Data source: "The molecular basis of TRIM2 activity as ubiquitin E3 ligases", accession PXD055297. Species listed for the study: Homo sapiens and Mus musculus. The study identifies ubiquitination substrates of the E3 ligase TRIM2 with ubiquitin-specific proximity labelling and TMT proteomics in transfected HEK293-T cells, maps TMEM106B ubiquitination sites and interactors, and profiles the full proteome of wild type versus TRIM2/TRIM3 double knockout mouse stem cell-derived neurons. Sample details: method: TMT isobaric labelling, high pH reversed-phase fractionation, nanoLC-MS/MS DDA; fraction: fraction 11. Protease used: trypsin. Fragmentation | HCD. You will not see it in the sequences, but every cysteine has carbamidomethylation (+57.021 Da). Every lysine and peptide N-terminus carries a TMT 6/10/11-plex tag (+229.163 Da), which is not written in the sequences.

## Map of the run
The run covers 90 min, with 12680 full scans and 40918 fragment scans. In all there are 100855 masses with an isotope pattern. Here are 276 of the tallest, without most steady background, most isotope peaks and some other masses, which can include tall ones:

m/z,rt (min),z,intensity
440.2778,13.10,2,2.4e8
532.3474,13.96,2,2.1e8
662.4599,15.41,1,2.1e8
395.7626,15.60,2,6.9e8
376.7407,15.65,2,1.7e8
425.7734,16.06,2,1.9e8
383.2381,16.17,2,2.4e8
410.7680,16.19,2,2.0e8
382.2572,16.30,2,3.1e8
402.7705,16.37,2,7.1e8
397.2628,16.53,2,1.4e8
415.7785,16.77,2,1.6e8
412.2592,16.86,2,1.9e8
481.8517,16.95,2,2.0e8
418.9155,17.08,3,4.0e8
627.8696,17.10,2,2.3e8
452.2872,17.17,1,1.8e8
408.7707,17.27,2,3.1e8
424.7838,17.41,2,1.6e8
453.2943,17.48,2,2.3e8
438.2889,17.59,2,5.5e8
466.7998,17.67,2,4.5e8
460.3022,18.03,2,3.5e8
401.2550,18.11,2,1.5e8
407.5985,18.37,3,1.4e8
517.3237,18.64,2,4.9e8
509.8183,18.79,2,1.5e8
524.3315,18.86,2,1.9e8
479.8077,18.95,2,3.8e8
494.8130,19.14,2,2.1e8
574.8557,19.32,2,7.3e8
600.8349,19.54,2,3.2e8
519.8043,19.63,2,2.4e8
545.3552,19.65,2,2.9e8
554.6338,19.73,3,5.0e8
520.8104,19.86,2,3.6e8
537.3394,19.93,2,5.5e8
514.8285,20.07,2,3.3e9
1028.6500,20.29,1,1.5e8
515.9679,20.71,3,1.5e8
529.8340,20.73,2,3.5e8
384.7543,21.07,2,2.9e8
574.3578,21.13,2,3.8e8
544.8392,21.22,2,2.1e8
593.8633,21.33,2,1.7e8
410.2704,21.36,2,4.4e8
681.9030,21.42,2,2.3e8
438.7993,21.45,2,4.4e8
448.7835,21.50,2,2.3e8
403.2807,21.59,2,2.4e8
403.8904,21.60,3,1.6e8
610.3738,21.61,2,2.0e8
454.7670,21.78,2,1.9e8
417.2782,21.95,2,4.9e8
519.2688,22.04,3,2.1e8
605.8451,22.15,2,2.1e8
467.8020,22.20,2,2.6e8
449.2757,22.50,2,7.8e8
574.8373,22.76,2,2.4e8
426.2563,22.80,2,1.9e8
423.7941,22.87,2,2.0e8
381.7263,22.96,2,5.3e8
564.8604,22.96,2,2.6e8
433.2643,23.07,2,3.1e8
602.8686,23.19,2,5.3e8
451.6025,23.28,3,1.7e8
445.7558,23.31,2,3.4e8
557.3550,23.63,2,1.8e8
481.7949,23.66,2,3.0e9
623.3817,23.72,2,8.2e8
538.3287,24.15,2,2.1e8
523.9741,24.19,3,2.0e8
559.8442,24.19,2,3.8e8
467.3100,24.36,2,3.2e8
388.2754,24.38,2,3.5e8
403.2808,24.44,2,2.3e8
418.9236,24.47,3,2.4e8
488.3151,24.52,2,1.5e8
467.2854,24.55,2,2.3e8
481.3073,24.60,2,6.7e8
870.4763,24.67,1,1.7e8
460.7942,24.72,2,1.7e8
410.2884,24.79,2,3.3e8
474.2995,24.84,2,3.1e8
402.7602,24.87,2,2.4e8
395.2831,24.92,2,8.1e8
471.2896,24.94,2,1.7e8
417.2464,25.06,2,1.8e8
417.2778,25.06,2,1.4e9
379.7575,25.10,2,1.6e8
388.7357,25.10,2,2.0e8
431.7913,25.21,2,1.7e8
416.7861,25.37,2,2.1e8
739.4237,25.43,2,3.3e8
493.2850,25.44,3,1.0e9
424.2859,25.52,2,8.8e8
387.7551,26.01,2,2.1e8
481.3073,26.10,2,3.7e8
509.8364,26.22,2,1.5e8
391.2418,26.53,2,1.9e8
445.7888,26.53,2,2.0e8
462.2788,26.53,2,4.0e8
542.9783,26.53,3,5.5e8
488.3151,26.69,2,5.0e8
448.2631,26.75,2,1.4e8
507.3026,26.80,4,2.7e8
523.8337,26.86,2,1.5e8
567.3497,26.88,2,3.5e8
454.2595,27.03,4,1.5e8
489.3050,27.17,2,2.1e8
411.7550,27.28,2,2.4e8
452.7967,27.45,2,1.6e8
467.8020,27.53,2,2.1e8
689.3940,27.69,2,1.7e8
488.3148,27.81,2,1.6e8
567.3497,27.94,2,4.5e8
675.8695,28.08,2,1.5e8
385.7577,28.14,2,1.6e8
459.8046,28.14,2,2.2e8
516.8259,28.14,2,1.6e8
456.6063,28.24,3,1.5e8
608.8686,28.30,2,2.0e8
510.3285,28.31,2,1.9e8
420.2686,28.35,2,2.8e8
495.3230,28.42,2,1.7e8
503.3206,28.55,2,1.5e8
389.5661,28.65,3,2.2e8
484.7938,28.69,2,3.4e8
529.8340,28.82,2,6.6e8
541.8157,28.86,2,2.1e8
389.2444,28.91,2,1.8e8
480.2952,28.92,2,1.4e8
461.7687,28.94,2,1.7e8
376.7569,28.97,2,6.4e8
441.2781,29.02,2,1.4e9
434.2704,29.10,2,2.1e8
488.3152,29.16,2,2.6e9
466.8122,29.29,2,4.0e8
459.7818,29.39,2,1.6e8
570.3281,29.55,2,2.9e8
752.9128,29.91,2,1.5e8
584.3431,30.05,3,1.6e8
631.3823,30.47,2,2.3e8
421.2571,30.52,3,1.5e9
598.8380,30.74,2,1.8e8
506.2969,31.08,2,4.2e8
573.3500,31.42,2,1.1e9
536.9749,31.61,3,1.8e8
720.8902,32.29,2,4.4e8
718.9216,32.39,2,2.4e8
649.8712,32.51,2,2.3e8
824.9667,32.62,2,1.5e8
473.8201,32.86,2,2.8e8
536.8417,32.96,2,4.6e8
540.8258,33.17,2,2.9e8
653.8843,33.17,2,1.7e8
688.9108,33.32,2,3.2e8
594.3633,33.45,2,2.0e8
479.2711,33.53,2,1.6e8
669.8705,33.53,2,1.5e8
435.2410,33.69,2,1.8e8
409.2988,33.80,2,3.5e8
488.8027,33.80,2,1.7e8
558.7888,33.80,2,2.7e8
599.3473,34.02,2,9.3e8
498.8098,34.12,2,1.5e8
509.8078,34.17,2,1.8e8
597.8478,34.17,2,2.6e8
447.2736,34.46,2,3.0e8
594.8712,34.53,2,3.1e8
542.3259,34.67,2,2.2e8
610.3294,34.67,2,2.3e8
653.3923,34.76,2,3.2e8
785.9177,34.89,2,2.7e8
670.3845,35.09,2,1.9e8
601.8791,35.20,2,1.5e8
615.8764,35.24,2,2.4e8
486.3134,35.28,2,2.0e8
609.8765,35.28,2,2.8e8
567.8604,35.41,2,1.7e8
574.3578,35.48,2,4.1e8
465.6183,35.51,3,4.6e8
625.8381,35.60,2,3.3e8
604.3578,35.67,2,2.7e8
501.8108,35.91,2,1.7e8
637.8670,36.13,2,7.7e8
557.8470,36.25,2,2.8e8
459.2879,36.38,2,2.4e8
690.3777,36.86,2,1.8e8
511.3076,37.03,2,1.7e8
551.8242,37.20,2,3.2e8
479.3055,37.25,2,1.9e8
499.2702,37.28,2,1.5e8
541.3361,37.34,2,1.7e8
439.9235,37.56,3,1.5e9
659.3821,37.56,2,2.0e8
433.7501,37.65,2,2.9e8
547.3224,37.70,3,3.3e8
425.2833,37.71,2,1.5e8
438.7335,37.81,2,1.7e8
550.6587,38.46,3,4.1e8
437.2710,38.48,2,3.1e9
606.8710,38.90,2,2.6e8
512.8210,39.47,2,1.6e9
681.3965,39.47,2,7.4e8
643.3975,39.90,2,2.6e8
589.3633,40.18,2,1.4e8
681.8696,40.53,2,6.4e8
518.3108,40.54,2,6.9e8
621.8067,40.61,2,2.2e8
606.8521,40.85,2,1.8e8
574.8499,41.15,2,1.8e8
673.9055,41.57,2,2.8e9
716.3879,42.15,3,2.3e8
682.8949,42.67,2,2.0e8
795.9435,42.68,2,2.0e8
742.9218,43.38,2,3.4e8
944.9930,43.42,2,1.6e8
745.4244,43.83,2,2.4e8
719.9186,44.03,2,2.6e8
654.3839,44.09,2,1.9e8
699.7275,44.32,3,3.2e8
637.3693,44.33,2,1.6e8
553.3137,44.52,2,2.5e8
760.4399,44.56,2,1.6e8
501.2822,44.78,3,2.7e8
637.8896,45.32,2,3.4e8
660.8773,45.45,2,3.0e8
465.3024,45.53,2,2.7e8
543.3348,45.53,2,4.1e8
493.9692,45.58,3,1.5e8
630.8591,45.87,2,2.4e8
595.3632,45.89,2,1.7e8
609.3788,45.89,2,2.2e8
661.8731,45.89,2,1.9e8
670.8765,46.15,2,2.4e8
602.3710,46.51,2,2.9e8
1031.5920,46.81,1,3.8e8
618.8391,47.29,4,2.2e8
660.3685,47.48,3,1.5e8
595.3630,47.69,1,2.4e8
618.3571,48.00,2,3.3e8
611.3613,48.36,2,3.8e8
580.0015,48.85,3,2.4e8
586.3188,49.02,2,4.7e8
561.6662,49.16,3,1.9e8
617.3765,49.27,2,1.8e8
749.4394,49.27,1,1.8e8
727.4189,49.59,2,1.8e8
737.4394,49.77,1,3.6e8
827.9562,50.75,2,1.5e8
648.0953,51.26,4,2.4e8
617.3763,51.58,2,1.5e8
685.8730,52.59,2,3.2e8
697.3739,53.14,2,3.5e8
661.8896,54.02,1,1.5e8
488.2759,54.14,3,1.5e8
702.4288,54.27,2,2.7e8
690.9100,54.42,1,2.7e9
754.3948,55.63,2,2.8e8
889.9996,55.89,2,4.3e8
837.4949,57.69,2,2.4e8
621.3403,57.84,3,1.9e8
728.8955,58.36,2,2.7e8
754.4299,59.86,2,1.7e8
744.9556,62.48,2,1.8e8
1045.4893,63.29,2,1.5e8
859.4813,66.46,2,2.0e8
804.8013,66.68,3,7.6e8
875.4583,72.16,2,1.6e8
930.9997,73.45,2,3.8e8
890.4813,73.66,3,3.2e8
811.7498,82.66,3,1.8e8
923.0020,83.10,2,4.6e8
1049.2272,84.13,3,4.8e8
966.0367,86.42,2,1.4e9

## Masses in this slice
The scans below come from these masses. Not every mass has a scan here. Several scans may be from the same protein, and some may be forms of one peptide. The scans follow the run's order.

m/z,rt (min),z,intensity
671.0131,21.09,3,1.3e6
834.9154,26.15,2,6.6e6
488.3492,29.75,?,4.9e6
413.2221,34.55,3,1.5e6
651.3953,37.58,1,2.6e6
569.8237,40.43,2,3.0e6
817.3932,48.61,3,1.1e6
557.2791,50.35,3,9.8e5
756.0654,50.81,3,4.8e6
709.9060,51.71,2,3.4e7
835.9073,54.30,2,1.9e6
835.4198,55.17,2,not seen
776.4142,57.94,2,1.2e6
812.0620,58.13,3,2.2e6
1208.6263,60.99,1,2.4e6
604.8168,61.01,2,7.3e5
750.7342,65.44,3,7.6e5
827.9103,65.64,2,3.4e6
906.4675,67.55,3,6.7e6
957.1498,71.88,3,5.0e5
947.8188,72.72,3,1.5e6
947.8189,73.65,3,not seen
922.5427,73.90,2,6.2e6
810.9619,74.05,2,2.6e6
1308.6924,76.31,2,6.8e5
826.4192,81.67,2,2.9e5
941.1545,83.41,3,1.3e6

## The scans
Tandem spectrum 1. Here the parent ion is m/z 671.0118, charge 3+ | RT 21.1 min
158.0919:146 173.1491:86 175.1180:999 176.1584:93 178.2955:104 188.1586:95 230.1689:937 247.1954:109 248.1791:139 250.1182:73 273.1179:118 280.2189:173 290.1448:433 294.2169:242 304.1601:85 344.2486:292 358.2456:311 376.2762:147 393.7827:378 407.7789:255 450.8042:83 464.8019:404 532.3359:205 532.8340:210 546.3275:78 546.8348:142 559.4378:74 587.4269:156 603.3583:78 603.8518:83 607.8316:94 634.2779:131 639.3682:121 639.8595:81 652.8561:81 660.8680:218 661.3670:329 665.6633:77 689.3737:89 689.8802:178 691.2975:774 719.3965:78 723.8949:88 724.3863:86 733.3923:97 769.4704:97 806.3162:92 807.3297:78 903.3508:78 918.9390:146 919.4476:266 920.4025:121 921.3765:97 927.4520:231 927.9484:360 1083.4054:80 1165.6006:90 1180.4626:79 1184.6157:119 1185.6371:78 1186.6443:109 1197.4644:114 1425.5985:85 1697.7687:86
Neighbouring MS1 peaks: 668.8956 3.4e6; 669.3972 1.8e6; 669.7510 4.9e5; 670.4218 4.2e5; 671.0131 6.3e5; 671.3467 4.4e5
Proposed peptides:
1) KQVNYNDGSQEDR 99%
Source protein: Chromodomain-helicase-DNA-binding protein 4 (Chd4, Q6PDQ2)
Ion assignments: 158.0919: y1-NH3 | 175.1180: y1 | 230.1689: intact tag | 273.1179: y2-NH3 | 290.1448: y2 | 294.2169: b1++ | 358.2456: b2++ | 407.7789: b3++ | 464.8019: b4++ | 546.3275: b5++ | 559.4378: a1 | 587.4269: b1 | 603.3583: b6++ | 634.2779: y5 | 660.8680: b7++ | 661.3670: b7++ isotope | 689.3737: b8++ | 691.2975: y6 | 723.8949: b9-H2O++ | 724.3863: b9-NH3++ | 806.3162: y7 | 903.3508: y8-NH3 | 1197.4644: y10

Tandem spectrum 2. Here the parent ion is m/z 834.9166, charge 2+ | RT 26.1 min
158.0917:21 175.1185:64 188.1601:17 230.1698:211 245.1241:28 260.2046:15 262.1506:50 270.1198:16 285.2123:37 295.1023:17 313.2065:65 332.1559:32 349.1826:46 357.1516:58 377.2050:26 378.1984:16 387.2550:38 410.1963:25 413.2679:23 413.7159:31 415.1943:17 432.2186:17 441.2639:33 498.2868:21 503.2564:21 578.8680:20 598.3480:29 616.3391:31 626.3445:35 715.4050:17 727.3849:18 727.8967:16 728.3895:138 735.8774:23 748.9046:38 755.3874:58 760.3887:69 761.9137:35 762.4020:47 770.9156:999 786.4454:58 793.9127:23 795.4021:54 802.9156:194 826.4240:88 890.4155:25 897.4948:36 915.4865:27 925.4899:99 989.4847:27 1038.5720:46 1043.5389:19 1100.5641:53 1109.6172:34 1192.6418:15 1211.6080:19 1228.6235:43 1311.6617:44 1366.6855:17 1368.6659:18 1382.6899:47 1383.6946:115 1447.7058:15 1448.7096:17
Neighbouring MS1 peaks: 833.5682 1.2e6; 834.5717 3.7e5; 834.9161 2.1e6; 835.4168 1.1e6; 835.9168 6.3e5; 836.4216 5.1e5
Proposed peptides:
1) M(ox)QGQEAVLAM(ox)SSR 90%
Source protein: Splicing factor 3B subunit 3 (Sf3b3, Q921M3)
Ion assignments: 158.0917: y1-NH3 | 175.1185: y1 | 230.1698: intact tag | 245.1241: y2-NH3 | 262.1506: y2 | 332.1559: y3-NH3 | 349.1826: y3 | 377.2050: b1 | 432.2186: y4-CH4SO | 441.2639: b2-CH4SO | 498.2868: b3-CH4SO | 503.2564: y5-CH4SO | 616.3391: y6-CH4SO | 626.3445: b4-CH4SO | 715.4050: y7-CH4SO | 755.3874: b5-CH4SO | 786.4454: y8-CH4SO | 802.9156: prec-CH4SO++ | 826.4240: b6-CH4SO | 890.4155: b6 | 915.4865: y9-CH4SO | 925.4899: b7-CH4SO | 989.4847: b7 | 1038.5720: b8-CH4SO | 1043.5389: y10-CH4SO | 1100.5641: y11-CH4SO | 1109.6172: b9-CH4SO | 1228.6235: y12-CH4SO

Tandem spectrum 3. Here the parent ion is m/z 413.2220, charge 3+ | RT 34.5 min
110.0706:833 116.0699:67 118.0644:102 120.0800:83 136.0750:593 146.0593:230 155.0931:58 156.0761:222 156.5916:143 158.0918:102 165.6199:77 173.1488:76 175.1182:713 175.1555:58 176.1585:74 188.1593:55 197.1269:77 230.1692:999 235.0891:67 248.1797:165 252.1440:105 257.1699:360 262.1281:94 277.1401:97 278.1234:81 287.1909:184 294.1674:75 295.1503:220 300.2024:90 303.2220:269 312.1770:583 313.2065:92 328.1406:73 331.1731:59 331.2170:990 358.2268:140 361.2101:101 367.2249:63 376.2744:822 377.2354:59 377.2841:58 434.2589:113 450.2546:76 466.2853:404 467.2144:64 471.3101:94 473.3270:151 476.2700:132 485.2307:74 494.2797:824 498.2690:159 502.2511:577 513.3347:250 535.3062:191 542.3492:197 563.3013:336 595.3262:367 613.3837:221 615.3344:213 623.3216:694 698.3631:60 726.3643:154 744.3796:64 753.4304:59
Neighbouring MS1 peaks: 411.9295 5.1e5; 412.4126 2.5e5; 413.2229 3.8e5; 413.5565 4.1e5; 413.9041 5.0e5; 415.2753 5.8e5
Proposed peptides:
1) TYEIW(kyn)HR 90%
Source protein: Chromodomain-helicase-DNA-binding protein 4 (Chd4, Q6PDQ2)
Ion assignments: 110.0706: Imm-H | 136.0750: Imm-Y | 156.5916: y2++ | 158.0918: y1-NH3 | 175.1182: y1 | 230.1692: intact tag | 294.1674: y2-H2O | 295.1503: y2-NH3 | 303.2220: a1 | 312.1770: y2 | 328.1406: int. W(kyn)H | 331.2170: b1 | 466.2853: a2 | 476.2700: b2-H2O | 494.2797: b2 | 502.2511: y3 | 595.3262: a3 | 615.3344: y4 | 623.3216: b3 | 726.3643: y5-H2O | 744.3796: y5

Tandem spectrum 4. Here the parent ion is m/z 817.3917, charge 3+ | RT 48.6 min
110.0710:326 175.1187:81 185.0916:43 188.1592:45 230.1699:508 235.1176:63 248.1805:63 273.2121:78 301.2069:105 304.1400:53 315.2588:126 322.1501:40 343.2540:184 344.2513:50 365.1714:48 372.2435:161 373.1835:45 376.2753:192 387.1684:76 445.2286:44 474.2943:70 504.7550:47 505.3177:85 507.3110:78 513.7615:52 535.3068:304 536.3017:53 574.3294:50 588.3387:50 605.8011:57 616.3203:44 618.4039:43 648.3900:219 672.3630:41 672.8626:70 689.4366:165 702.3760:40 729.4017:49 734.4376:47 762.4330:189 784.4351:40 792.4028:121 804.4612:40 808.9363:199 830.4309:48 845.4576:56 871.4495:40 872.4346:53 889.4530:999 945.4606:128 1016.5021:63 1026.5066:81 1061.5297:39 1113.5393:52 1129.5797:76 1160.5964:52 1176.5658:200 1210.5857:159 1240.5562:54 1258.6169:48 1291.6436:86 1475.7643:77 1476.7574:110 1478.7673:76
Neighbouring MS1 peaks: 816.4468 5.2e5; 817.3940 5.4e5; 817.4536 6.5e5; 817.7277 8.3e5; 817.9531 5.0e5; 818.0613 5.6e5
Proposed peptides:
1) AAYLNM(ox)SEDPSHPSMALNTR 99%
Source protein: Chromodomain-helicase-DNA-binding protein 4 (Chd4, Q6PDQ2)
Ion assignments: 110.0710: Imm-H | 175.1187: y1 | 185.0916: int. PS | 230.1699: intact tag | 235.1176: int. HP | 273.2121: a1 | 301.2069: b1 | 304.1400: int. PSH-H2O | 322.1501: int. PSH | 344.2513: a2 | 372.2435: b2 | 373.1835: y3-NH3 | 387.1684: int. PSMA | 445.2286: y8++ | 504.7550: y9-H2O++ | 507.3110: a3 | 513.7615: y9++ | 535.3068: b3 | 574.3294: y5 | 605.8011: y11++ | 648.3900: b4 | 734.4376: a5 | 762.4330: b5 | 792.4028: y7 | 871.4495: y8-H2O | 872.4346: y8-NH3 | 889.4530: y8 | 1026.5066: y9 | 1113.5393: y10 | 1176.5658: b9-CH4SO | 1210.5857: y11
Apparently also in the isolation window: IMNNQDAIEK, charge 2, m/z 817.45; its peaks: 376.2753: y1 | 474.2943: b2 | 505.3177: y2 | 588.3387: b3 | 618.4039: y3 | 689.4366: y4 | 702.3760: b4 | 804.4612: y5 | 945.4606: b6 | 1016.5021: b7 | 1129.5797: b8 | 1291.6436: y9

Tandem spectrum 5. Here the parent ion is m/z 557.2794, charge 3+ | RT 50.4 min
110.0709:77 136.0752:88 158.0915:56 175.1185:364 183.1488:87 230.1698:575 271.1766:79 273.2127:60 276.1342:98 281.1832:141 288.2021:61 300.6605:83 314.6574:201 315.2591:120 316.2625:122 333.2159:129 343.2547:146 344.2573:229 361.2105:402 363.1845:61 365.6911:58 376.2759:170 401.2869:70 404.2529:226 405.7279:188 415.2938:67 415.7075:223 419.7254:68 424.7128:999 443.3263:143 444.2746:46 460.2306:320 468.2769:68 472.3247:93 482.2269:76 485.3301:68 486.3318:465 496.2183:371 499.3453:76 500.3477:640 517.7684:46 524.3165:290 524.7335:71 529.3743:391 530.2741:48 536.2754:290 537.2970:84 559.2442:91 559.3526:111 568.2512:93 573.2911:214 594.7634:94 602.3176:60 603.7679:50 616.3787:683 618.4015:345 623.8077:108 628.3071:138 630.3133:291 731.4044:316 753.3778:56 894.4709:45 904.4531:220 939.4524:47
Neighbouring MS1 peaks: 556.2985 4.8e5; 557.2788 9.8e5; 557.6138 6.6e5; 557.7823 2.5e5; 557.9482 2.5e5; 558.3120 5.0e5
Proposed peptides:
1) MPNGM(ox)YDGSALIR 98%
Source protein: Chromodomain-helicase-DNA-binding protein 4 (Chd4, Q6PDQ2)
Ion assignments: 136.0752: Imm-Y | 158.0915: y1-NH3 | 175.1185: y1 | 230.1698: intact tag | 271.1766: y2-NH3 | 288.2021: y2 | 333.2159: a1 | 361.2105: b1 | 401.2869: y3 | 472.3247: y4 | 559.3526: y5 | 616.3787: y6 | 731.4044: y7 | 894.4709: y8

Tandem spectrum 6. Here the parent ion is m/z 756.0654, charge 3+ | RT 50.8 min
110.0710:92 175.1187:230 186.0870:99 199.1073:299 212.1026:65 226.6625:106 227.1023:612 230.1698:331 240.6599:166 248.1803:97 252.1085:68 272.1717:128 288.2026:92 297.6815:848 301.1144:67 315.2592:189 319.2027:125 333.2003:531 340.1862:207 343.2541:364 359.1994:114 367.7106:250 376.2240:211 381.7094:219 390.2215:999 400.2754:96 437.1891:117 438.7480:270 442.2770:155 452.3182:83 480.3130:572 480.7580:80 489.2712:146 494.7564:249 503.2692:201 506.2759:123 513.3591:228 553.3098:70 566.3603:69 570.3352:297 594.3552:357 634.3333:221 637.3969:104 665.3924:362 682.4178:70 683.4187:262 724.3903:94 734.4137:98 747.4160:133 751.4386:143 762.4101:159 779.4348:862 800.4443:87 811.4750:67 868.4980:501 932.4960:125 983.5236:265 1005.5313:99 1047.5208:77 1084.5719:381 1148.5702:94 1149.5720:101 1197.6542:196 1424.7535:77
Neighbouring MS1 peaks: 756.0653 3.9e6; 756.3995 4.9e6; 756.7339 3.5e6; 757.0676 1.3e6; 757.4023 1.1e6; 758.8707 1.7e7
Proposed peptides:
1) IHNANPELTDGQIQAM(ox)LR 99%
Source protein: Acetyl-CoA carboxylase 1 (Acaca, Q5SWU9)
Ion assignments: 110.0710: Imm-H | 175.1187: y1 | 186.0870: int. NA | 199.1073: int. PE-CO | 212.1026: int. NP | 227.1023: int. PE | 230.1698: intact tag | 240.6599: b2++ | 252.1085: int. HN | 288.2026: y2 | 297.6815: b3++ | 301.1144: int. DGQ | 315.2592: a1 | 333.2003: b4++ | 340.1862: int. PEL | 343.2541: b1 | 381.7094: b5-NH3++ | 390.2215: b5++ | 437.1891: int. HNAN | 438.7480: b6++ | 442.2770: y4-CH4SO | 452.3182: a2 | 480.3130: b2 | 494.7564: b7-NH3++ | 503.2692: b7++ | 506.2759: y4 | 566.3603: a3 | 570.3352: y5-CH4SO | 594.3552: b3 | 634.3333: y5 | 637.3969: a4 | 665.3924: b4 | 683.4187: y6-CH4SO | 747.4160: y6 | 751.4386: a5 | 762.4101: b5-NH3 | 779.4348: b5 | 811.4750: y7-CH4SO | 868.4980: y8-CH4SO | 932.4960: y8 | 983.5236: y9-CH4SO | 1005.5313: b7 | 1047.5208: y9 | 1084.5719: y10-CH4SO | 1148.5702: y10 | 1149.5720: y10 isotope | 1197.6542: y11-CH4SO

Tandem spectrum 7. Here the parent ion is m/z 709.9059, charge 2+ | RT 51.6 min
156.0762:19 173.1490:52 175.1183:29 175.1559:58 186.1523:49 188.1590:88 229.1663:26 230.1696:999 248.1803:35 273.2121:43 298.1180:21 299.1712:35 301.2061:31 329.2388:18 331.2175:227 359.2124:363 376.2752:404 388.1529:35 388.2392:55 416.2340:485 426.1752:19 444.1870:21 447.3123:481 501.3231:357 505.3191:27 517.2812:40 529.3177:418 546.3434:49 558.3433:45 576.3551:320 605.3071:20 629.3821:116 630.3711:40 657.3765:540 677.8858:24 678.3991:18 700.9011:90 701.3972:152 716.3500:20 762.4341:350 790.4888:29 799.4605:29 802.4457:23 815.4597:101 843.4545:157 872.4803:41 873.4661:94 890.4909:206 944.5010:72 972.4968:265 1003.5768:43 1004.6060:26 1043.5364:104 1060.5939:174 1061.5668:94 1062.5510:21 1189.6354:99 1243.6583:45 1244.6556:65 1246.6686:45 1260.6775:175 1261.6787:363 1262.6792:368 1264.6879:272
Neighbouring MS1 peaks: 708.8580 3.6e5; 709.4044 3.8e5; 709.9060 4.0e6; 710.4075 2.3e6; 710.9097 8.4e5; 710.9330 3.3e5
Proposed peptides:
1) EGIQWEAK 99%
Source protein: Chromodomain-helicase-DNA-binding protein 4 (Chd4, Q6PDQ2)
Ion assignments: 230.1696: intact tag | 299.1712: int. GIQ | 331.2175: a1 | 359.2124: b1 | 376.2752: y1 | 388.2392: a2 | 416.2340: b2 | 426.1752: int. QWE-H2O | 444.1870: int. QWE | 447.3123: y2 | 501.3231: a3 | 529.3177: b3 | 558.3433: y3-H2O | 576.3551: y3 | 629.3821: a4 | 657.3765: b4 | 700.9011: prec-H2O++ | 701.3972: prec-NH3++ | 762.4341: y4 | 815.4597: a5 | 843.4545: b5 | 872.4803: y5-H2O | 873.4661: y5-NH3 | 890.4909: y5 | 944.5010: a6 | 972.4968: b6 | 1003.5768: y6 | 1043.5364: b7 | 1060.5939: y7

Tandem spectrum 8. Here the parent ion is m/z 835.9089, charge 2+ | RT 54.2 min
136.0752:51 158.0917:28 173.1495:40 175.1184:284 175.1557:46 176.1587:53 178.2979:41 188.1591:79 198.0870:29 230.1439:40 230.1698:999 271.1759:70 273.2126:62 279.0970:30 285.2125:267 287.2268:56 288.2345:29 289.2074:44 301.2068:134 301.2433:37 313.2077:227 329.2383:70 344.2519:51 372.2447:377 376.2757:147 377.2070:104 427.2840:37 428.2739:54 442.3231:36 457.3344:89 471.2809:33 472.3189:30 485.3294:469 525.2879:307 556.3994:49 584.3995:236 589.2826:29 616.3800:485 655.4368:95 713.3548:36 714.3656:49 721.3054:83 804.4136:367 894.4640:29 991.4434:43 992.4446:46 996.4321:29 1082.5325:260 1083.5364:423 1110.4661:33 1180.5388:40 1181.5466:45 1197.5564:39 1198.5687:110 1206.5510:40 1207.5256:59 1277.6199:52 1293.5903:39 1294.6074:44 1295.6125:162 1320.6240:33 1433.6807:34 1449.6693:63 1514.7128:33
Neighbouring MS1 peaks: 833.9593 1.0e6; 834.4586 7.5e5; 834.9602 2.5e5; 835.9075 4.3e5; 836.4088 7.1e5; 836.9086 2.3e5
Against scan 5, the neutral mass is about 0.99 Da heavier. Shared peaks include that scan's y1, y4, y6 and y8.
Proposed peptides:
1) M(ox)PN(deam)GMYDGSALIR 99%
Source protein: Chromodomain-helicase-DNA-binding protein 4 (Chd4, Q6PDQ2)
Ion assignments: 136.0752: Imm-Y | 158.0917: y1-NH3 | 175.1184: y1 | 230.1698: intact tag | 271.1759: y2-NH3 | 377.2070: b1 | 472.3189: y4 | 525.2879: b3-CH4SO | 589.2826: b3 | 616.3800: y6 | 714.3656: y7-NH3 | 894.4640: y8 | 991.4434: b7-CH4SO | 992.4446: b7-CH4SO isotope | 1082.5325: y10 | 1180.5388: y11-NH3 | 1181.5466: y11-NH3 isotope | 1197.5564: y11 | 1294.6074: y12

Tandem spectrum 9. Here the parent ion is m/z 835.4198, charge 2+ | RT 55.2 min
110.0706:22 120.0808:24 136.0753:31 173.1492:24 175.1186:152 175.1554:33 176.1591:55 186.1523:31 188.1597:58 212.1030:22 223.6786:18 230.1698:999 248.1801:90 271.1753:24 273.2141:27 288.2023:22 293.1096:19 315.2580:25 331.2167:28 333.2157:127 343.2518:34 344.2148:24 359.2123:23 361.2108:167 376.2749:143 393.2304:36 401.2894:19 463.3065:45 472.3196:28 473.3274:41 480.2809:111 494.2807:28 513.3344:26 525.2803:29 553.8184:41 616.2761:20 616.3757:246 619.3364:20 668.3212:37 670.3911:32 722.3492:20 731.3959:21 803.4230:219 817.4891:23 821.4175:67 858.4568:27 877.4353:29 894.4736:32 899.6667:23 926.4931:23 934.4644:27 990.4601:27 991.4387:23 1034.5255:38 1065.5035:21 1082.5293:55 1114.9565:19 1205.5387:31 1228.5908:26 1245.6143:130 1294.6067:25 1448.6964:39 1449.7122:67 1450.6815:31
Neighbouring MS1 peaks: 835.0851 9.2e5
Same neutral mass as scan 5, in a different charge state, but 5 min later. A modification may sit on another residue here, which would move the fragments between the two sites. The peaks in common include that scan's y1, y2, y3, y4, y6, y7 and y8.
Proposed peptides:
1) M(ox)PNGMYDGSALIR 80%
2) MPNGM(ox)YDGSALIR 15%
Positional isomers that this scan does not fully resolve.
Source protein: Chromodomain-helicase-DNA-binding protein 4 (Chd4, Q6PDQ2)
Ion assignments (top candidate): 136.0753: Imm-Y | 175.1186: y1 | 230.1698: intact tag | 271.1753: y2-NH3 | 288.2023: y2 | 401.2894: y3 | 472.3196: y4 | 616.3757: y6 | 731.3959: y7 | 877.4353: y8-NH3 | 894.4736: y8 | 1065.5035: y10-NH3 | 1082.5293: y10 | 1205.5387: b10-CH4SO

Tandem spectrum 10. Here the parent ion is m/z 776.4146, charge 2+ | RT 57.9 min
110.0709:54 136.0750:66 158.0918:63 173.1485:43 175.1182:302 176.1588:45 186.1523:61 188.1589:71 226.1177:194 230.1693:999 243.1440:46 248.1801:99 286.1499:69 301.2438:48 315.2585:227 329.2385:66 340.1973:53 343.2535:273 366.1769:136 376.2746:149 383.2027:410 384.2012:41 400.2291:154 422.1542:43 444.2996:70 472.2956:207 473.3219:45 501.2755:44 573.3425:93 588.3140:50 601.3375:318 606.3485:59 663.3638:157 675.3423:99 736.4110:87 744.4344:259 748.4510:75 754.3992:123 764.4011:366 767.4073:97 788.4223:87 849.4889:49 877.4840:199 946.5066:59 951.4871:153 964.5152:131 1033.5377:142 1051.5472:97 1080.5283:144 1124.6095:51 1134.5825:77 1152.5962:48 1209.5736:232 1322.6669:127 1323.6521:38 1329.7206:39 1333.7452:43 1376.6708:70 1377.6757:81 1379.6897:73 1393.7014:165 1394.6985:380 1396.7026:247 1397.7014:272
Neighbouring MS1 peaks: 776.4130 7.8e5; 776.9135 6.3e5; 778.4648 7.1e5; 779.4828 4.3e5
Proposed peptides:
1) LEEYLSSTPQR 99%
Source protein: Dolichyl-diphosphooligosaccharide--protein glycosyltransferase subunit DAD1 (Dad1, P61804)
Ion assignments: 136.0750: Imm-Y | 158.0918: y1-NH3 | 175.1182: y1 | 226.1177: int. PQ | 230.1693: intact tag | 286.1499: y2-NH3 | 315.2585: a1 | 343.2535: b1 | 383.2027: y3-NH3 | 400.2291: y3 | 422.1542: int. EEY | 444.2996: a2 | 472.2956: b2 | 501.2755: y4 | 573.3425: a3 | 588.3140: y5 | 601.3375: b3 | 675.3423: y6 | 736.4110: a4 | 764.4011: b4 | 767.4073: prec-H2O++ | 788.4223: y7 | 849.4889: a5 | 877.4840: b5 | 946.5066: b6-H2O | 951.4871: y8 | 964.5152: b6 | 1033.5377: b7-H2O | 1051.5472: b7 | 1080.5283: y9 | 1134.5825: b8-H2O | 1152.5962: b8 | 1209.5736: y10

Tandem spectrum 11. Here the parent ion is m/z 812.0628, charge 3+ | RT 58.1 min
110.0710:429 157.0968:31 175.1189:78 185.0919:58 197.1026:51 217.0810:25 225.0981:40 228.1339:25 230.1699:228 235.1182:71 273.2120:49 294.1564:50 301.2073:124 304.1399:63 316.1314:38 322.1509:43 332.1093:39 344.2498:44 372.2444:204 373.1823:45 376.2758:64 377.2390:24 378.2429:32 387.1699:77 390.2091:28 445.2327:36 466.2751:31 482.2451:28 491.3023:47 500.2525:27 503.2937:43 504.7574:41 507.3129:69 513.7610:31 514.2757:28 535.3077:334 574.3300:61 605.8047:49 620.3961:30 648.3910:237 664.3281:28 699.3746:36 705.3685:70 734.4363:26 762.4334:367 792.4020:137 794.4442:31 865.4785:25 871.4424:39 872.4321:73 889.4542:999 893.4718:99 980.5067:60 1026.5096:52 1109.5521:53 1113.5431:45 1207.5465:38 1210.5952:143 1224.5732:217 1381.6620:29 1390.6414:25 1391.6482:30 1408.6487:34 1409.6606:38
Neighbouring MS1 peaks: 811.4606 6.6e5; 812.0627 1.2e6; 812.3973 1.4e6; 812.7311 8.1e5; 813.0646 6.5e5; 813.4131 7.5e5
Relative to scan 4, the neutral mass is about 15.99 Da lighter. Shared peaks include that scan's y7, y8, y8++, y9, y9++, y10, y11 and y11++.
Proposed peptides:
1) AAYLNMSEDPSHPSMALNTR 99%
Source protein: Chromodomain-helicase-DNA-binding protein 4 (Chd4, Q6PDQ2)
Ion assignments: 110.0710: Imm-H | 157.0968: int. PS-CO | 175.1189: y1 | 185.0919: int. PS | 197.1026: int. SH-CO | 217.0810: int. SE | 225.0981: int. SH | 228.1339: int. LN | 230.1699: intact tag | 235.1182: int. HP | 273.2120: a1 | 301.2073: b1 | 304.1399: int. PSH-H2O | 316.1314: int. PSM | 322.1509: int. PSH | 332.1093: int. SED | 344.2498: a2 | 372.2444: b2 | 373.1823: y3-NH3 | 387.1699: int. PSMA | 390.2091: y3 | 445.2327: y8++ | 500.2525: int. PSMAL | 503.2937: y4 | 504.7574: y9-H2O++ | 507.3129: a3 | 513.7610: y9++ | 535.3077: b3 | 574.3300: y5 | 605.8047: y11++ | 620.3961: a4 | 648.3910: b4 | 705.3685: y6 | 734.4363: a5 | 762.4334: b5 | 792.4020: y7 | 865.4785: a6 | 871.4424: y8-H2O | 872.4321: y8-NH3 | 889.4542: y8 | 893.4718: b6 | 980.5067: b7 | 1026.5096: y9 | 1109.5521: b8 | 1113.5431: y10 | 1207.5465: b9-NH3 | 1210.5952: y11 | 1224.5732: b9 | 1390.6414: b11-H2O | 1391.6482: b11-H2O isotope | 1408.6487: b11 | 1409.6606: b11 isotope

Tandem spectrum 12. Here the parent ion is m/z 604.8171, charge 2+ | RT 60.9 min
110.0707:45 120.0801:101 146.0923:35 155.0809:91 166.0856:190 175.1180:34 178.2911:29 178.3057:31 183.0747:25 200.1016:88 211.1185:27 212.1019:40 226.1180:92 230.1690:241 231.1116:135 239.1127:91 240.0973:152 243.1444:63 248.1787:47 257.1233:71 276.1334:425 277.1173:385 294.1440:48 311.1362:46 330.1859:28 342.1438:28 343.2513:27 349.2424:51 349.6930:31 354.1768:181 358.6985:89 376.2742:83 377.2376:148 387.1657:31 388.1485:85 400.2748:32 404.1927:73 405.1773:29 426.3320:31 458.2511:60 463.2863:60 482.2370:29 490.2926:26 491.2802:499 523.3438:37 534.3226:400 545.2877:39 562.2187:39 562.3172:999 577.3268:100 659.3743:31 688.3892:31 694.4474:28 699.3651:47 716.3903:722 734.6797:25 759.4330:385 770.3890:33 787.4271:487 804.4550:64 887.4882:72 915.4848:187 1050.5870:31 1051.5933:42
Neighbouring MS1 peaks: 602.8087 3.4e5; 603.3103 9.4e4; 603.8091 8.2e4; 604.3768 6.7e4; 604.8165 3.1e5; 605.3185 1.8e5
Proposed peptides:
1) FNAPGAQQF 99%
Source protein: Chromodomain-helicase-DNA-binding protein 4 (Chd4, Q6PDQ2) (or a close relative)
Ion assignments: 120.0801: Imm-F | 155.0809: int. PG | 166.0856: y1 | 200.1016: int. AQ | 226.1180: int. APG | 230.1690: intact tag | 257.1233: int. QQ | 276.1334: y2-H2O | 277.1173: y2-NH3 | 294.1440: y2 | 349.2424: a1 | 354.1768: int. PGAQ | 377.2376: b1 | 404.1927: y3-H2O | 405.1773: y3-NH3 | 463.2863: a2 | 482.2370: int. PGAQQ | 491.2802: b2 | 534.3226: a3 | 545.2877: b3-NH3 | 562.3172: b3 | 659.3743: b4 | 699.3651: b5-NH3 | 716.3903: b5 | 759.4330: a6 | 787.4271: b6 | 887.4882: a7 | 915.4848: b7

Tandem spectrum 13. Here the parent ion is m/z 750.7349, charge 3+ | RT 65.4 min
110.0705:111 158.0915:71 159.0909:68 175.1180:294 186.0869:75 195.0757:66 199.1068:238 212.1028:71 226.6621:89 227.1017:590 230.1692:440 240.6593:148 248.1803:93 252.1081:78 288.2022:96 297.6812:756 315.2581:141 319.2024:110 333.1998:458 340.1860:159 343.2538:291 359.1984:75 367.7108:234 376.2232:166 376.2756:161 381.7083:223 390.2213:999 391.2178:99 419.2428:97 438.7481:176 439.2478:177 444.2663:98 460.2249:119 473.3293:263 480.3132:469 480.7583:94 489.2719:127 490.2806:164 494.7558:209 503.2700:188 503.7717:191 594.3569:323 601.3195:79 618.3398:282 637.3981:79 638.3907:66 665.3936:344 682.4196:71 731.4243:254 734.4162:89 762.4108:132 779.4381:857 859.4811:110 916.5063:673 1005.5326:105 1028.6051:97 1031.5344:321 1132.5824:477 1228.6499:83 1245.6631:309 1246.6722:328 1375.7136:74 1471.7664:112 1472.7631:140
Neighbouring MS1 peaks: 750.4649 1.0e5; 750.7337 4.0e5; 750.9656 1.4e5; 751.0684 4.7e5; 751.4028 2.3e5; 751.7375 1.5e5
Compared with scan 6, this peptide measures about 15.99 Da lighter. The peaks in common include that scan's b4++, b5, b5++, b6++, b7, b7++, y1 and y2. Moved by the same mass: scan 6's y4 to 490.2806, y5 to 618.3398, y6 to 731.4243, y8 to 916.5063, y9 to 1031.5344.
Proposed peptides:
1) IHNANPELTDGQIQAMLR 99%
Source protein: Acetyl-CoA carboxylase 1 (Acaca, Q5SWU9)
Ion assignments: 110.0705: Imm-H | 158.0915: y1-NH3 | 175.1180: y1 | 186.0869: int. NA | 199.1068: int. PE-CO | 212.1028: int. NP | 227.1017: int. PE | 230.1692: intact tag | 240.6593: b2++ | 252.1081: int. HN | 288.2022: y2 | 297.6812: b3++ | 315.2581: a1 | 333.1998: b4++ | 340.1860: int. PEL | 343.2538: b1 | 381.7083: b5-NH3++ | 390.2213: b5++ | 419.2428: y3 | 438.7481: b6++ | 439.2478: b6++ isotope | 480.3132: b2 | 490.2806: y4 | 494.7558: b7-NH3++ | 503.2700: b7++ | 503.7717: b7++ isotope | 594.3569: b3 | 601.3195: y5-NH3 | 618.3398: y5 | 637.3981: a4 | 665.3936: b4 | 731.4243: y6 | 762.4108: b5-NH3 | 779.4381: b5 | 859.4811: y7 | 916.5063: y8 | 1005.5326: b7 | 1031.5344: y9 | 1132.5824: y10 | 1245.6631: y11 | 1246.6722: y11 isotope | 1471.7664: y13 | 1472.7631: y13 isotope

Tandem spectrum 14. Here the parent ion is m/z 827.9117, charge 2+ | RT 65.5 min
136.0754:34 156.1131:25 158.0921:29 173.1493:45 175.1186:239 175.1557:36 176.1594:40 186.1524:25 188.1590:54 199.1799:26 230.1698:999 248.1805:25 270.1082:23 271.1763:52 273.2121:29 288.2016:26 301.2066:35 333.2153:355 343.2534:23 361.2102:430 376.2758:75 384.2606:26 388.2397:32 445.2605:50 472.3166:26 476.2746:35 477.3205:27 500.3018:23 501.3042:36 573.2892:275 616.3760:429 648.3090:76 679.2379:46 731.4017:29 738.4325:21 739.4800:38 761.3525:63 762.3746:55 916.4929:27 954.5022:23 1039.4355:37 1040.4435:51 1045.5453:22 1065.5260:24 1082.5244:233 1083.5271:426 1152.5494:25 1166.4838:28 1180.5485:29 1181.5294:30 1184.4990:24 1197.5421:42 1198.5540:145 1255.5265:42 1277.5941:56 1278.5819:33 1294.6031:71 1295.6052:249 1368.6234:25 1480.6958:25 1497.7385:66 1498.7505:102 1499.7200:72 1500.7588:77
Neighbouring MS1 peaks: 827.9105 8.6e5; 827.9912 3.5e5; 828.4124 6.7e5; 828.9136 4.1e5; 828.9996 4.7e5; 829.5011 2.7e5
Relative to scan 8, the neutral mass is about 15.99 Da lighter. Shared peaks include that scan's y1, y4, y6, y10, y11 and y12. Moved by the same mass: scan 8's b1 to 361.2102, b3 to 573.2892.
Proposed peptides:
1) MPN(deam)GMYDGSALIR 99%
Source protein: Chromodomain-helicase-DNA-binding protein 4 (Chd4, Q6PDQ2)
Ion assignments: 136.0754: Imm-Y | 158.0921: y1-NH3 | 175.1186: y1 | 230.1698: intact tag | 270.1082: int. PN(deam)G | 271.1763: y2-NH3 | 288.2016: y2 | 333.2153: a1 | 361.2102: b1 | 384.2606: y3-NH3 | 472.3166: y4 | 573.2892: b3 | 616.3760: y6 | 679.2379: int. PN(deam)GMYD | 731.4017: y7 | 761.3525: b5 | 1039.4355: b7 | 1082.5244: y10 | 1197.5421: y11 | 1294.6031: y12 | 1480.6958: b12

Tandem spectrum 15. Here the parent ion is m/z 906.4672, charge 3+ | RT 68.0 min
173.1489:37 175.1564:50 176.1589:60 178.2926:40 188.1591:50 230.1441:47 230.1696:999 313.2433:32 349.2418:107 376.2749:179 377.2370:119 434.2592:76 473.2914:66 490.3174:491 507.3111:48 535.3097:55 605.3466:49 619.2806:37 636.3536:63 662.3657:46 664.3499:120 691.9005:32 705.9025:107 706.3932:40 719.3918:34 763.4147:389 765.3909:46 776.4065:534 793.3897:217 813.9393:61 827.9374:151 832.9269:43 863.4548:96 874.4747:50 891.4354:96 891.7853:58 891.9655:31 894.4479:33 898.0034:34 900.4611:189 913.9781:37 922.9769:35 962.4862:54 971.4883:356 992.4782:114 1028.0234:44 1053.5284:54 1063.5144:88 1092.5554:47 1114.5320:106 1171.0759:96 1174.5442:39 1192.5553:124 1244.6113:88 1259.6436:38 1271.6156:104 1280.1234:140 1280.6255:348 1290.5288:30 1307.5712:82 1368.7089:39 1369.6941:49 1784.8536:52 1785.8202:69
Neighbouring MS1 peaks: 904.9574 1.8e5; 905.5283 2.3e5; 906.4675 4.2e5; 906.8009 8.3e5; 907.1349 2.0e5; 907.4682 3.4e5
Proposed peptides:
1) FGTEELFKDEATDGGGDNK 99%
Source protein: Chromodomain-helicase-DNA-binding protein 4 (Chd4, Q6PDQ2)
Ion assignments: 230.1696: intact tag | 349.2418: a1 | 376.2749: y1 | 377.2370: b1 | 434.2592: b2 | 473.2914: y2-NH3 | 490.3174: y2 | 507.3111: a3 | 535.3097: b3 | 605.3466: y3 | 636.3536: a4 | 662.3657: y4 | 664.3499: b4 | 705.9025: b8++ | 719.3918: y5 | 763.4147: b9++ | 765.3909: a5 | 776.4065: y6 | 793.3897: b5 | 827.9374: b10++ | 832.9269: y12++ | 863.4548: b11++ | 891.4354: y7 | 900.4611: prec-H2O+++ | 913.9781: b12++ | 962.4862: b13-H2O++ | 971.4883: b13++ | 992.4782: y8 | 1053.5284: b7 | 1063.5144: y9 | 1114.5320: b17++ | 1171.0759: y18++ | 1174.5442: y10-H2O | 1192.5553: y10 | 1307.5712: y11

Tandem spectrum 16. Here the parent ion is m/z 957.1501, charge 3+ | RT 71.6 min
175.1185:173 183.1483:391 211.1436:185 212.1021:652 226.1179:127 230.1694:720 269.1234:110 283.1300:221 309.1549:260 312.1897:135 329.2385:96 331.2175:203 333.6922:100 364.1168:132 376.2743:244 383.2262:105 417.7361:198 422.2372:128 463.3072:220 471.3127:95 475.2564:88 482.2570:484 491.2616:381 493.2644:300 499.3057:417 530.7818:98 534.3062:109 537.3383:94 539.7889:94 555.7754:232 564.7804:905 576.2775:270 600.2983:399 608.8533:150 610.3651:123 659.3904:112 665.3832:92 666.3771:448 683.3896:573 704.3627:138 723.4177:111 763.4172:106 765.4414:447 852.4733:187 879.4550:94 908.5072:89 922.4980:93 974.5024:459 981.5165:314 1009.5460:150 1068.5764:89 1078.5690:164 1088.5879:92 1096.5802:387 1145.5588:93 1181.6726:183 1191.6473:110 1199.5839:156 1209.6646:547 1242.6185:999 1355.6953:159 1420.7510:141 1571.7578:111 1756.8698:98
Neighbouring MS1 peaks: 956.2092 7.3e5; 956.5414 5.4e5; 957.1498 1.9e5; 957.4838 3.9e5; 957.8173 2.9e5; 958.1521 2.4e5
Proposed peptides:
1) HGLEVSEM(ox)AVSELPGNPNAVW(diox)TVR 85%
2) something unlisted 15%
Source protein: Splicing factor 3B subunit 3 (Sf3b3, Q921M3)
Ion assignments: 175.1185: y1 | 183.1483: int. LP-CO | 211.1436: int. LP | 212.1021: int. NP | 230.1694: intact tag | 269.1234: int. PGN | 333.6922: b4++ | 364.1168: int. SEM(ox) | 383.2262: b5++ | 417.7361: b6-H2O++ | 482.2570: b7-H2O++ | 491.2616: b7++ | 537.3383: b3 | 555.7754: b8-H2O++ | 564.7804: b8++ | 576.2775: y4-NH3 | 600.2983: b9++ | 666.3771: b4 | 763.4172: y6 | 765.4414: b5 | 852.4733: b6 | 974.5024: y8 | 981.5165: b7 | 1145.5588: y10 | 1199.5839: b9 | 1242.6185: y11 | 1355.6953: y12 | 1571.7578: y14

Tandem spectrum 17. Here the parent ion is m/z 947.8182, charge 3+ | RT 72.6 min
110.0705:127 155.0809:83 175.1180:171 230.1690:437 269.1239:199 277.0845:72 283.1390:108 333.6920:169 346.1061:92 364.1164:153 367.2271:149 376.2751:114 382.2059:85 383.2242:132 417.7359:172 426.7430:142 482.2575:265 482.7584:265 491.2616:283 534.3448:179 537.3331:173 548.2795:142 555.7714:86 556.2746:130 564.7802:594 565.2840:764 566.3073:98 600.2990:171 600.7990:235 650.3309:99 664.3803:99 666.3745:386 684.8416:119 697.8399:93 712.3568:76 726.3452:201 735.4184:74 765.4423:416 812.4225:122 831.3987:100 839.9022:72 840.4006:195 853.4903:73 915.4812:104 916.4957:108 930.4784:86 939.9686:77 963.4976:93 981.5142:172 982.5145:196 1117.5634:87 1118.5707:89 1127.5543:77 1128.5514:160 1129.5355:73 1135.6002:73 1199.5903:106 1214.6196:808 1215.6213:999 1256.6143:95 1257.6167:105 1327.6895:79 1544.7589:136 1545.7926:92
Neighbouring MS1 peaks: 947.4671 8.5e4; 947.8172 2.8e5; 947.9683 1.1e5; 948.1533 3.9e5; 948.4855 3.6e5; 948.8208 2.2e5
Compared with scan 16, this peptide measures about 28.00 Da lighter. Recurring here: that scan's b5, b5++, b7, b7++, b8++, b9, b9++ and y1. Moved by the same mass: that scan's y6 to 735.4184, y10 to 1117.5634, y11 to 1214.6196, y12 to 1327.6895.
Proposed peptides:
1) HGLEVSEM(ox)AVSELPGNPNAVW(kyn)TVR 85%
2) something unlisted 15%
Source protein: Splicing factor 3B subunit 3 (Sf3b3, Q921M3)
Ion assignments: 110.0705: Imm-H | 155.0809: int. PG | 175.1180: y1 | 230.1690: intact tag | 269.1239: int. PGN | 277.0845: int. EM(ox) | 283.1390: int. PNA | 333.6920: b4++ | 346.1061: int. SEM(ox)-H2O | 364.1164: int. SEM(ox) | 367.2271: b1 | 382.2059: int. LPGN | 383.2242: b5++ | 417.7359: b6-H2O++ | 426.7430: b6++ | 482.2575: b7-H2O++ | 482.7584: b7-H2O++ isotope | 491.2616: b7++ | 537.3331: b3 | 548.2795: y4-NH3 | 555.7714: b8-H2O++ | 564.7802: b8++ | 565.2840: b8++ isotope | 600.2990: b9++ | 600.7990: b9++ isotope | 664.3803: y5 | 666.3745: b4 | 735.4184: y6 | 765.4423: b5 | 963.4976: b7-H2O | 981.5142: b7 | 982.5145: b7 isotope | 1117.5634: y10 | 1118.5707: y10 isotope | 1128.5514: b8 | 1199.5903: b9 | 1214.6196: y11 | 1215.6213: y11 isotope | 1327.6895: y12

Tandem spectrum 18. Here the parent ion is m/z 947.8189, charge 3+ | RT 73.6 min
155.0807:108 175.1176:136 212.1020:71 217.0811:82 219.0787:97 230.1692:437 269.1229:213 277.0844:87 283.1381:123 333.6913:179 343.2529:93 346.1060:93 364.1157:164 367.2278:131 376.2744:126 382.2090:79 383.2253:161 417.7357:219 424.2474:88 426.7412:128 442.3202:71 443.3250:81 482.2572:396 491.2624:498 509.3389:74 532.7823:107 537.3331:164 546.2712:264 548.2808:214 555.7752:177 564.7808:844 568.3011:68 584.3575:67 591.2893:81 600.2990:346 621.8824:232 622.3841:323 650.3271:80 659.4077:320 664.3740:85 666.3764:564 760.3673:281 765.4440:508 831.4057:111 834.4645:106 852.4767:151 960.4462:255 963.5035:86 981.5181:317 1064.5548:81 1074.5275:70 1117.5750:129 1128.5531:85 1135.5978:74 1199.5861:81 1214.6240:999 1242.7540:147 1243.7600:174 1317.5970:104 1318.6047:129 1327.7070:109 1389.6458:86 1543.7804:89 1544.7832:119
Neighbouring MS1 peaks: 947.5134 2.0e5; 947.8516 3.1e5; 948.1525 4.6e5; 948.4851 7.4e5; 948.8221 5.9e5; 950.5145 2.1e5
Same precursor as scan 17. Shared peaks include scan 17's b8++, b9, b9++, y1, y5, y10, y11 and y12.
Proposed peptides:
1) HGLEVSEM(ox)AVSELPGNPNAVW(kyn)TVR 85%
2) something unlisted 15%
Source protein: Splicing factor 3B subunit 3 (Sf3b3, Q921M3)
Ion assignments: 155.0807: int. PG | 175.1176: y1 | 212.1020: int. NP | 217.0811: int. SE | 219.0787: int. M(ox)A | 230.1692: intact tag | 269.1229: int. PGN | 277.0844: int. EM(ox) | 283.1381: int. PNA | 333.6913: b4++ | 346.1060: int. SEM(ox)-H2O | 364.1157: int. SEM(ox) | 367.2278: b1 | 382.2090: int. LPGN | 383.2253: b5++ | 417.7357: b6-H2O++ | 424.2474: b2 | 426.7412: b6++ | 482.2572: b7-H2O++ | 491.2624: b7++ | 509.3389: a3 | 537.3331: b3 | 548.2808: y4-NH3 | 555.7752: b8-H2O++ | 564.7808: b8++ | 591.2893: b9-H2O++ | 600.2990: b9++ | 664.3740: y5 | 666.3764: b4 | 765.4440: b5 | 834.4645: b6-H2O | 852.4767: b6 | 963.5035: b7-H2O | 981.5181: b7 | 1064.5548: b8-CH4SO | 1117.5750: y10 | 1128.5531: b8 | 1135.5978: b9-CH4SO | 1199.5861: b9 | 1214.6240: y11 | 1327.7070: y12 | 1543.7804: y14 | 1544.7832: y14 isotope

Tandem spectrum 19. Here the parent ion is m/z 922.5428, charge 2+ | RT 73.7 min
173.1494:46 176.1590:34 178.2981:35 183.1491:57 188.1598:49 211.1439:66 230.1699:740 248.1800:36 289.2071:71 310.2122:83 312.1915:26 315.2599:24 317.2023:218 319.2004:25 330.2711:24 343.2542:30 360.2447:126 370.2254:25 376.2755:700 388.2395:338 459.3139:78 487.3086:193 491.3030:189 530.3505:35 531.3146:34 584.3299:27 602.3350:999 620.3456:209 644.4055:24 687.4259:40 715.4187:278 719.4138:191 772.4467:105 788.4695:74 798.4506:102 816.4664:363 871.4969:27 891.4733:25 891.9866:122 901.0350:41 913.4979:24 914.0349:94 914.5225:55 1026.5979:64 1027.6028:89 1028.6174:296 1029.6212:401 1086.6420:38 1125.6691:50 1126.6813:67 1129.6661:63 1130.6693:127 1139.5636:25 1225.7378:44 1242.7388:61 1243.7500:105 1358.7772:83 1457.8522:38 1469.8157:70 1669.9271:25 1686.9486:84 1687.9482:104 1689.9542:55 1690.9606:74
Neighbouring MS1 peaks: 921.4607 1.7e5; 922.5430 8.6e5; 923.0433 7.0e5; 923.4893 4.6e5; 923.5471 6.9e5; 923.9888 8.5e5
Proposed peptides:
1) SAVDLTPIVVEDK 99%
Source protein: Chromodomain-helicase-DNA-binding protein 4 (Chd4, Q6PDQ2)
Ion assignments: 183.1491: int. PI-CO | 211.1439: int. PI | 230.1699: intact tag | 289.2071: a1 | 310.2122: int. PIV | 312.1915: int. LTP | 317.2023: b1 | 360.2447: a2 | 370.2254: b2-H2O | 376.2755: y1 | 388.2395: b2 | 459.3139: a3 | 487.3086: b3 | 491.3030: y2 | 584.3299: b4-H2O | 602.3350: b4 | 620.3456: y3 | 687.4259: a5 | 715.4187: b5 | 719.4138: y4 | 788.4695: a6 | 798.4506: b6-H2O | 816.4664: b6 | 914.0349: prec-NH3++ | 1026.5979: b8 | 1028.6174: y7 | 1125.6691: b9 | 1126.6813: b9 isotope | 1129.6661: y8

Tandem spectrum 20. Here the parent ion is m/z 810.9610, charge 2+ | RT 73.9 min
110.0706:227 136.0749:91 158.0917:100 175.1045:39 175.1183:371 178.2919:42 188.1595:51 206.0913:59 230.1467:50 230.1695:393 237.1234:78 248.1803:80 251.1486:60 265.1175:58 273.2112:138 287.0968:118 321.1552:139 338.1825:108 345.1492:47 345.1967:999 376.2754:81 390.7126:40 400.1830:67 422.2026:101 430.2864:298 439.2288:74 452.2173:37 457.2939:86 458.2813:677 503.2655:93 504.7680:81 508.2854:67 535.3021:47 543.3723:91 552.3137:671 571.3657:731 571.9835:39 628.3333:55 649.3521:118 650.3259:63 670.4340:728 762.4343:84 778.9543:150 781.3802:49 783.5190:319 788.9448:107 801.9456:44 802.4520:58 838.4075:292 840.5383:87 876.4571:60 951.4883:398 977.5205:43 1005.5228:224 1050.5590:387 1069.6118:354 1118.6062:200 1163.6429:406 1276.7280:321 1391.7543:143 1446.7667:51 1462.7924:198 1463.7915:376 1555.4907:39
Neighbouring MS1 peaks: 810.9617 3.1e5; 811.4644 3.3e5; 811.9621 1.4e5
Proposed peptides:
1) DIIVIGNDITYR 99%
Source protein: Acetyl-CoA carboxylase 1 (Acaca, Q5SWU9)
Ion assignments: 136.0749: Imm-Y | 158.0917: y1-NH3 | 175.1183: y1 | 230.1695: intact tag | 237.1234: int. TY-CO | 265.1175: int. TY | 287.0968: int. GND | 321.1552: y2-NH3 | 338.1825: y2 | 345.1967: b1 | 400.1830: int. IGND | 422.2026: y3-NH3 | 430.2864: a2 | 439.2288: y3 | 458.2813: b2 | 543.3723: a3 | 552.3137: y4 | 571.3657: b3 | 670.4340: b4 | 781.3802: y6 | 783.5190: b5 | 802.4520: prec-NH3++ | 838.4075: y7 | 840.5383: b6 | 951.4883: y8 | 1050.5590: y9 | 1069.6118: b8 | 1163.6429: y10 | 1276.7280: y11

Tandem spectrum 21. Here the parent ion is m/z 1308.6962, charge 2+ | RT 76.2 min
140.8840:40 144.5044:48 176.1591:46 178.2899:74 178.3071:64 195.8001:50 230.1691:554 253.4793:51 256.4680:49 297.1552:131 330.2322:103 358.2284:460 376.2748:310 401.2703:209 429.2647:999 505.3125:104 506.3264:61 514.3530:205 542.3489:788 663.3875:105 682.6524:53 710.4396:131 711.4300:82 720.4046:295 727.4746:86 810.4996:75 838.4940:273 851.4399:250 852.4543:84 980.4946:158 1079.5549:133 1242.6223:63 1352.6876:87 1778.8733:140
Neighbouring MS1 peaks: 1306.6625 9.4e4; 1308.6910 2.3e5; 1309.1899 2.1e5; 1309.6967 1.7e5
Proposed peptides:
1) QALPAQPESLCIVEMGGTEK 99%
Source protein: Splicing factor 3B subunit 3 (Sf3b3, Q921M3)
Ion assignments: 230.1691: intact tag | 297.1552: int. PAQ | 330.2322: a1 | 358.2284: b1 | 376.2748: y1 | 401.2703: a2 | 429.2647: b2 | 505.3125: y2 | 514.3530: a3 | 542.3489: b3 | 663.3875: y4 | 710.4396: b5 | 720.4046: y5 | 810.4996: a6 | 838.4940: b6 | 851.4399: y6 | 980.4946: y7 | 1079.5549: y8 | 1352.6876: y10 | 1778.8733: y14

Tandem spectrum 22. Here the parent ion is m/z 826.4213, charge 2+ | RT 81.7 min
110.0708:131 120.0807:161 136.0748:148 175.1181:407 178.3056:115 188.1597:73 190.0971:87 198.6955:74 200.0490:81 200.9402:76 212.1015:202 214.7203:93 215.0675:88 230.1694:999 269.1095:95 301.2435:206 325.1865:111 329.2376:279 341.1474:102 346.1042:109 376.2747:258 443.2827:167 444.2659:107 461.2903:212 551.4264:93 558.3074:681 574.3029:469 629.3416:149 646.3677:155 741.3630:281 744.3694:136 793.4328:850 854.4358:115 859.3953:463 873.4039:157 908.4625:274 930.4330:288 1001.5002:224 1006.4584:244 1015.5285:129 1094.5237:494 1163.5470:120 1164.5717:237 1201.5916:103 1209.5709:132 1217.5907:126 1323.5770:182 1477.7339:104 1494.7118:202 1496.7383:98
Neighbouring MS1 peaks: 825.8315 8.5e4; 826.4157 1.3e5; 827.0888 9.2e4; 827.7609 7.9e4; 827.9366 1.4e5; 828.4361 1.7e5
Proposed peptides:
1) VNN(deam)ADDFPNLFR 95%
Source protein: Acetyl-CoA carboxylase 1 (Acaca, Q5SWU9)
Ion assignments: 120.0807: Imm-F | 175.1181: y1 | 212.1015: int. PN | 230.1694: intact tag | 301.2435: a1 | 325.1865: int. PNL | 329.2376: b1 | 443.2827: b2 | 558.3074: b3 | 629.3416: b4 | 646.3677: y5 | 744.3694: b5 | 793.4328: y6 | 859.3953: b6 | 908.4625: y7 | 1006.4584: b7 | 1094.5237: y9 | 1209.5709: y10 | 1323.5770: y11 | 1477.7339: b11

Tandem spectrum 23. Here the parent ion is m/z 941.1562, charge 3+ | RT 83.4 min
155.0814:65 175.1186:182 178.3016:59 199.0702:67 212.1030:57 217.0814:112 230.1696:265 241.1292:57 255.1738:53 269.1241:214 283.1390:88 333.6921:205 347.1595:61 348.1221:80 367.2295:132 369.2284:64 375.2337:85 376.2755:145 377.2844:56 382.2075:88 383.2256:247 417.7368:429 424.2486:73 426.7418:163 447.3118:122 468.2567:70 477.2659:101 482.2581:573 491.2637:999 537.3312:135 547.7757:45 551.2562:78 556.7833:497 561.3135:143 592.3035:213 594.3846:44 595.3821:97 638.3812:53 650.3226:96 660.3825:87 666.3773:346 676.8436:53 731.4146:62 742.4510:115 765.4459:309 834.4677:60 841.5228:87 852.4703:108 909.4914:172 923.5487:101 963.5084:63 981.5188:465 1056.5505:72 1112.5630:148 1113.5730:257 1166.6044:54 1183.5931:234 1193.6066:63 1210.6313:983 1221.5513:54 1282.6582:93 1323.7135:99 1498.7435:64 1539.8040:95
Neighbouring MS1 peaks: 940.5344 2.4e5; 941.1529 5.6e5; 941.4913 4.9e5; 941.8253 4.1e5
Compared with scan 17, the neutral mass is about 19.99 Da lighter. Shared peaks include that scan's b4, b4++, b5, b5++, b6++, b7, b7++ and y1.
Proposed peptides:
1) HGLEVSEMAVSELPGNPNAVWTVR 99%
Source protein: Splicing factor 3B subunit 3 (Sf3b3, Q921M3)
Ion assignments: 155.0814: int. PG | 175.1186: y1 | 199.0702: int. SE-H2O | 212.1030: int. NP | 217.0814: int. SE | 230.1696: intact tag | 269.1241: int. PGN | 283.1390: int. PNA | 333.6921: b4++ | 348.1221: int. SEM | 367.2295: b1 | 375.2337: y3 | 382.2075: int. LPGN | 383.2256: b5++ | 417.7368: b6-H2O++ | 424.2486: b2 | 426.7418: b6++ | 482.2581: b7-H2O++ | 491.2637: b7++ | 537.3312: b3 | 547.7757: b8-H2O++ | 551.2562: int. PGNPNA | 556.7833: b8++ | 561.3135: y4 | 592.3035: b9++ | 638.3812: a4 | 660.3825: y5 | 666.3773: b4 | 731.4146: y6 | 765.4459: b5 | 834.4677: b6-H2O | 852.4703: b6 | 963.5084: b7-H2O | 981.5188: b7 | 1056.5505: y9 | 1112.5630: b8 | 1113.5730: y10 | 1183.5931: b9 | 1193.6066: y11-NH3 | 1210.6313: y11 | 1282.6582: b10 | 1323.7135: y12 | 1498.7435: b12 | 1539.8040: y14

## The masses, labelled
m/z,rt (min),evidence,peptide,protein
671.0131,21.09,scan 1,KQVNYNDGSQEDR,Chd4
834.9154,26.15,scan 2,M(ox)QGQEAVLAM(ox)SSR,Sf3b3
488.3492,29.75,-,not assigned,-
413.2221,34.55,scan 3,TYEIW(kyn)HR,Chd4
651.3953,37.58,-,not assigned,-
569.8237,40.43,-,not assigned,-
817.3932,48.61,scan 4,AAYLNM(ox)SEDPSHPSMALNTR,Chd4
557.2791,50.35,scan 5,MPNGM(ox)YDGSALIR,Chd4
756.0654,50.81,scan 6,IHNANPELTDGQIQAM(ox)LR,Acaca
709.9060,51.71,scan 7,EGIQWEAK,Chd4
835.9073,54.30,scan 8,M(ox)PN(deam)GMYDGSALIR,Chd4
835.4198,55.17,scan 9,M(ox)PNGMYDGSALIR (site uncertain),Chd4
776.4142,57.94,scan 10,LEEYLSSTPQR,Dad1
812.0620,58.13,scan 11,AAYLNMSEDPSHPSMALNTR,Chd4
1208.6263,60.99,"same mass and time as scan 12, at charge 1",FNAPGAQQF,Chd4 (or a close relative)
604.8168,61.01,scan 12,FNAPGAQQF,Chd4 (or a close relative)
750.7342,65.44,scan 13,IHNANPELTDGQIQAMLR,Acaca
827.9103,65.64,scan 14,MPN(deam)GMYDGSALIR,Chd4
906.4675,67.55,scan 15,FGTEELFKDEATDGGGDNK,Chd4
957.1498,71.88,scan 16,HGLEVSEM(ox)AVSELPGNPNAVW(diox)TVR,Sf3b3
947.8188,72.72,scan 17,HGLEVSEM(ox)AVSELPGNPNAVW(kyn)TVR,Sf3b3
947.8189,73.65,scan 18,HGLEVSEM(ox)AVSELPGNPNAVW(kyn)TVR,Sf3b3
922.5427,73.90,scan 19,SAVDLTPIVVEDK,Chd4
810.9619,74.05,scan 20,DIIVIGNDITYR,Acaca
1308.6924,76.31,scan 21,QALPAQPESLCIVEMGGTEK,Sf3b3
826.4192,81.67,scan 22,VNN(deam)ADDFPNLFR,Acaca
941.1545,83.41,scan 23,HGLEVSEMAVSELPGNPNAVWTVR,Sf3b3

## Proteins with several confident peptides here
- Scans 1, 3, 4, 5, 7, 8, 9, 11, 12, 14, 15 and 19: 8 peptides of Chromodomain-helicase-DNA-binding protein 4 (Chd4, Q6PDQ2). These scans cover residues 410-417, 1028-1040, 1105-1113, 1214-1232, 1334-1346, 1651-1663, 1728-1734 and 1805-1824 of its 1915 residues. 1 of the peptides could also come from a close relative.
- Scans 2, 16, 17, 18, 21 and 23: 3 peptides of Splicing factor 3B subunit 3 (Sf3b3, Q921M3). These scans cover residues 440-463, 631-650 and 706-718 of its 1217 residues.
- Scans 6, 13, 20 and 22: 3 peptides of Acetyl-CoA carboxylase 1 (Acaca, Q5SWU9). These scans cover residues 323-334, 1675-1686 and 2231-2248 of its 2345 residues.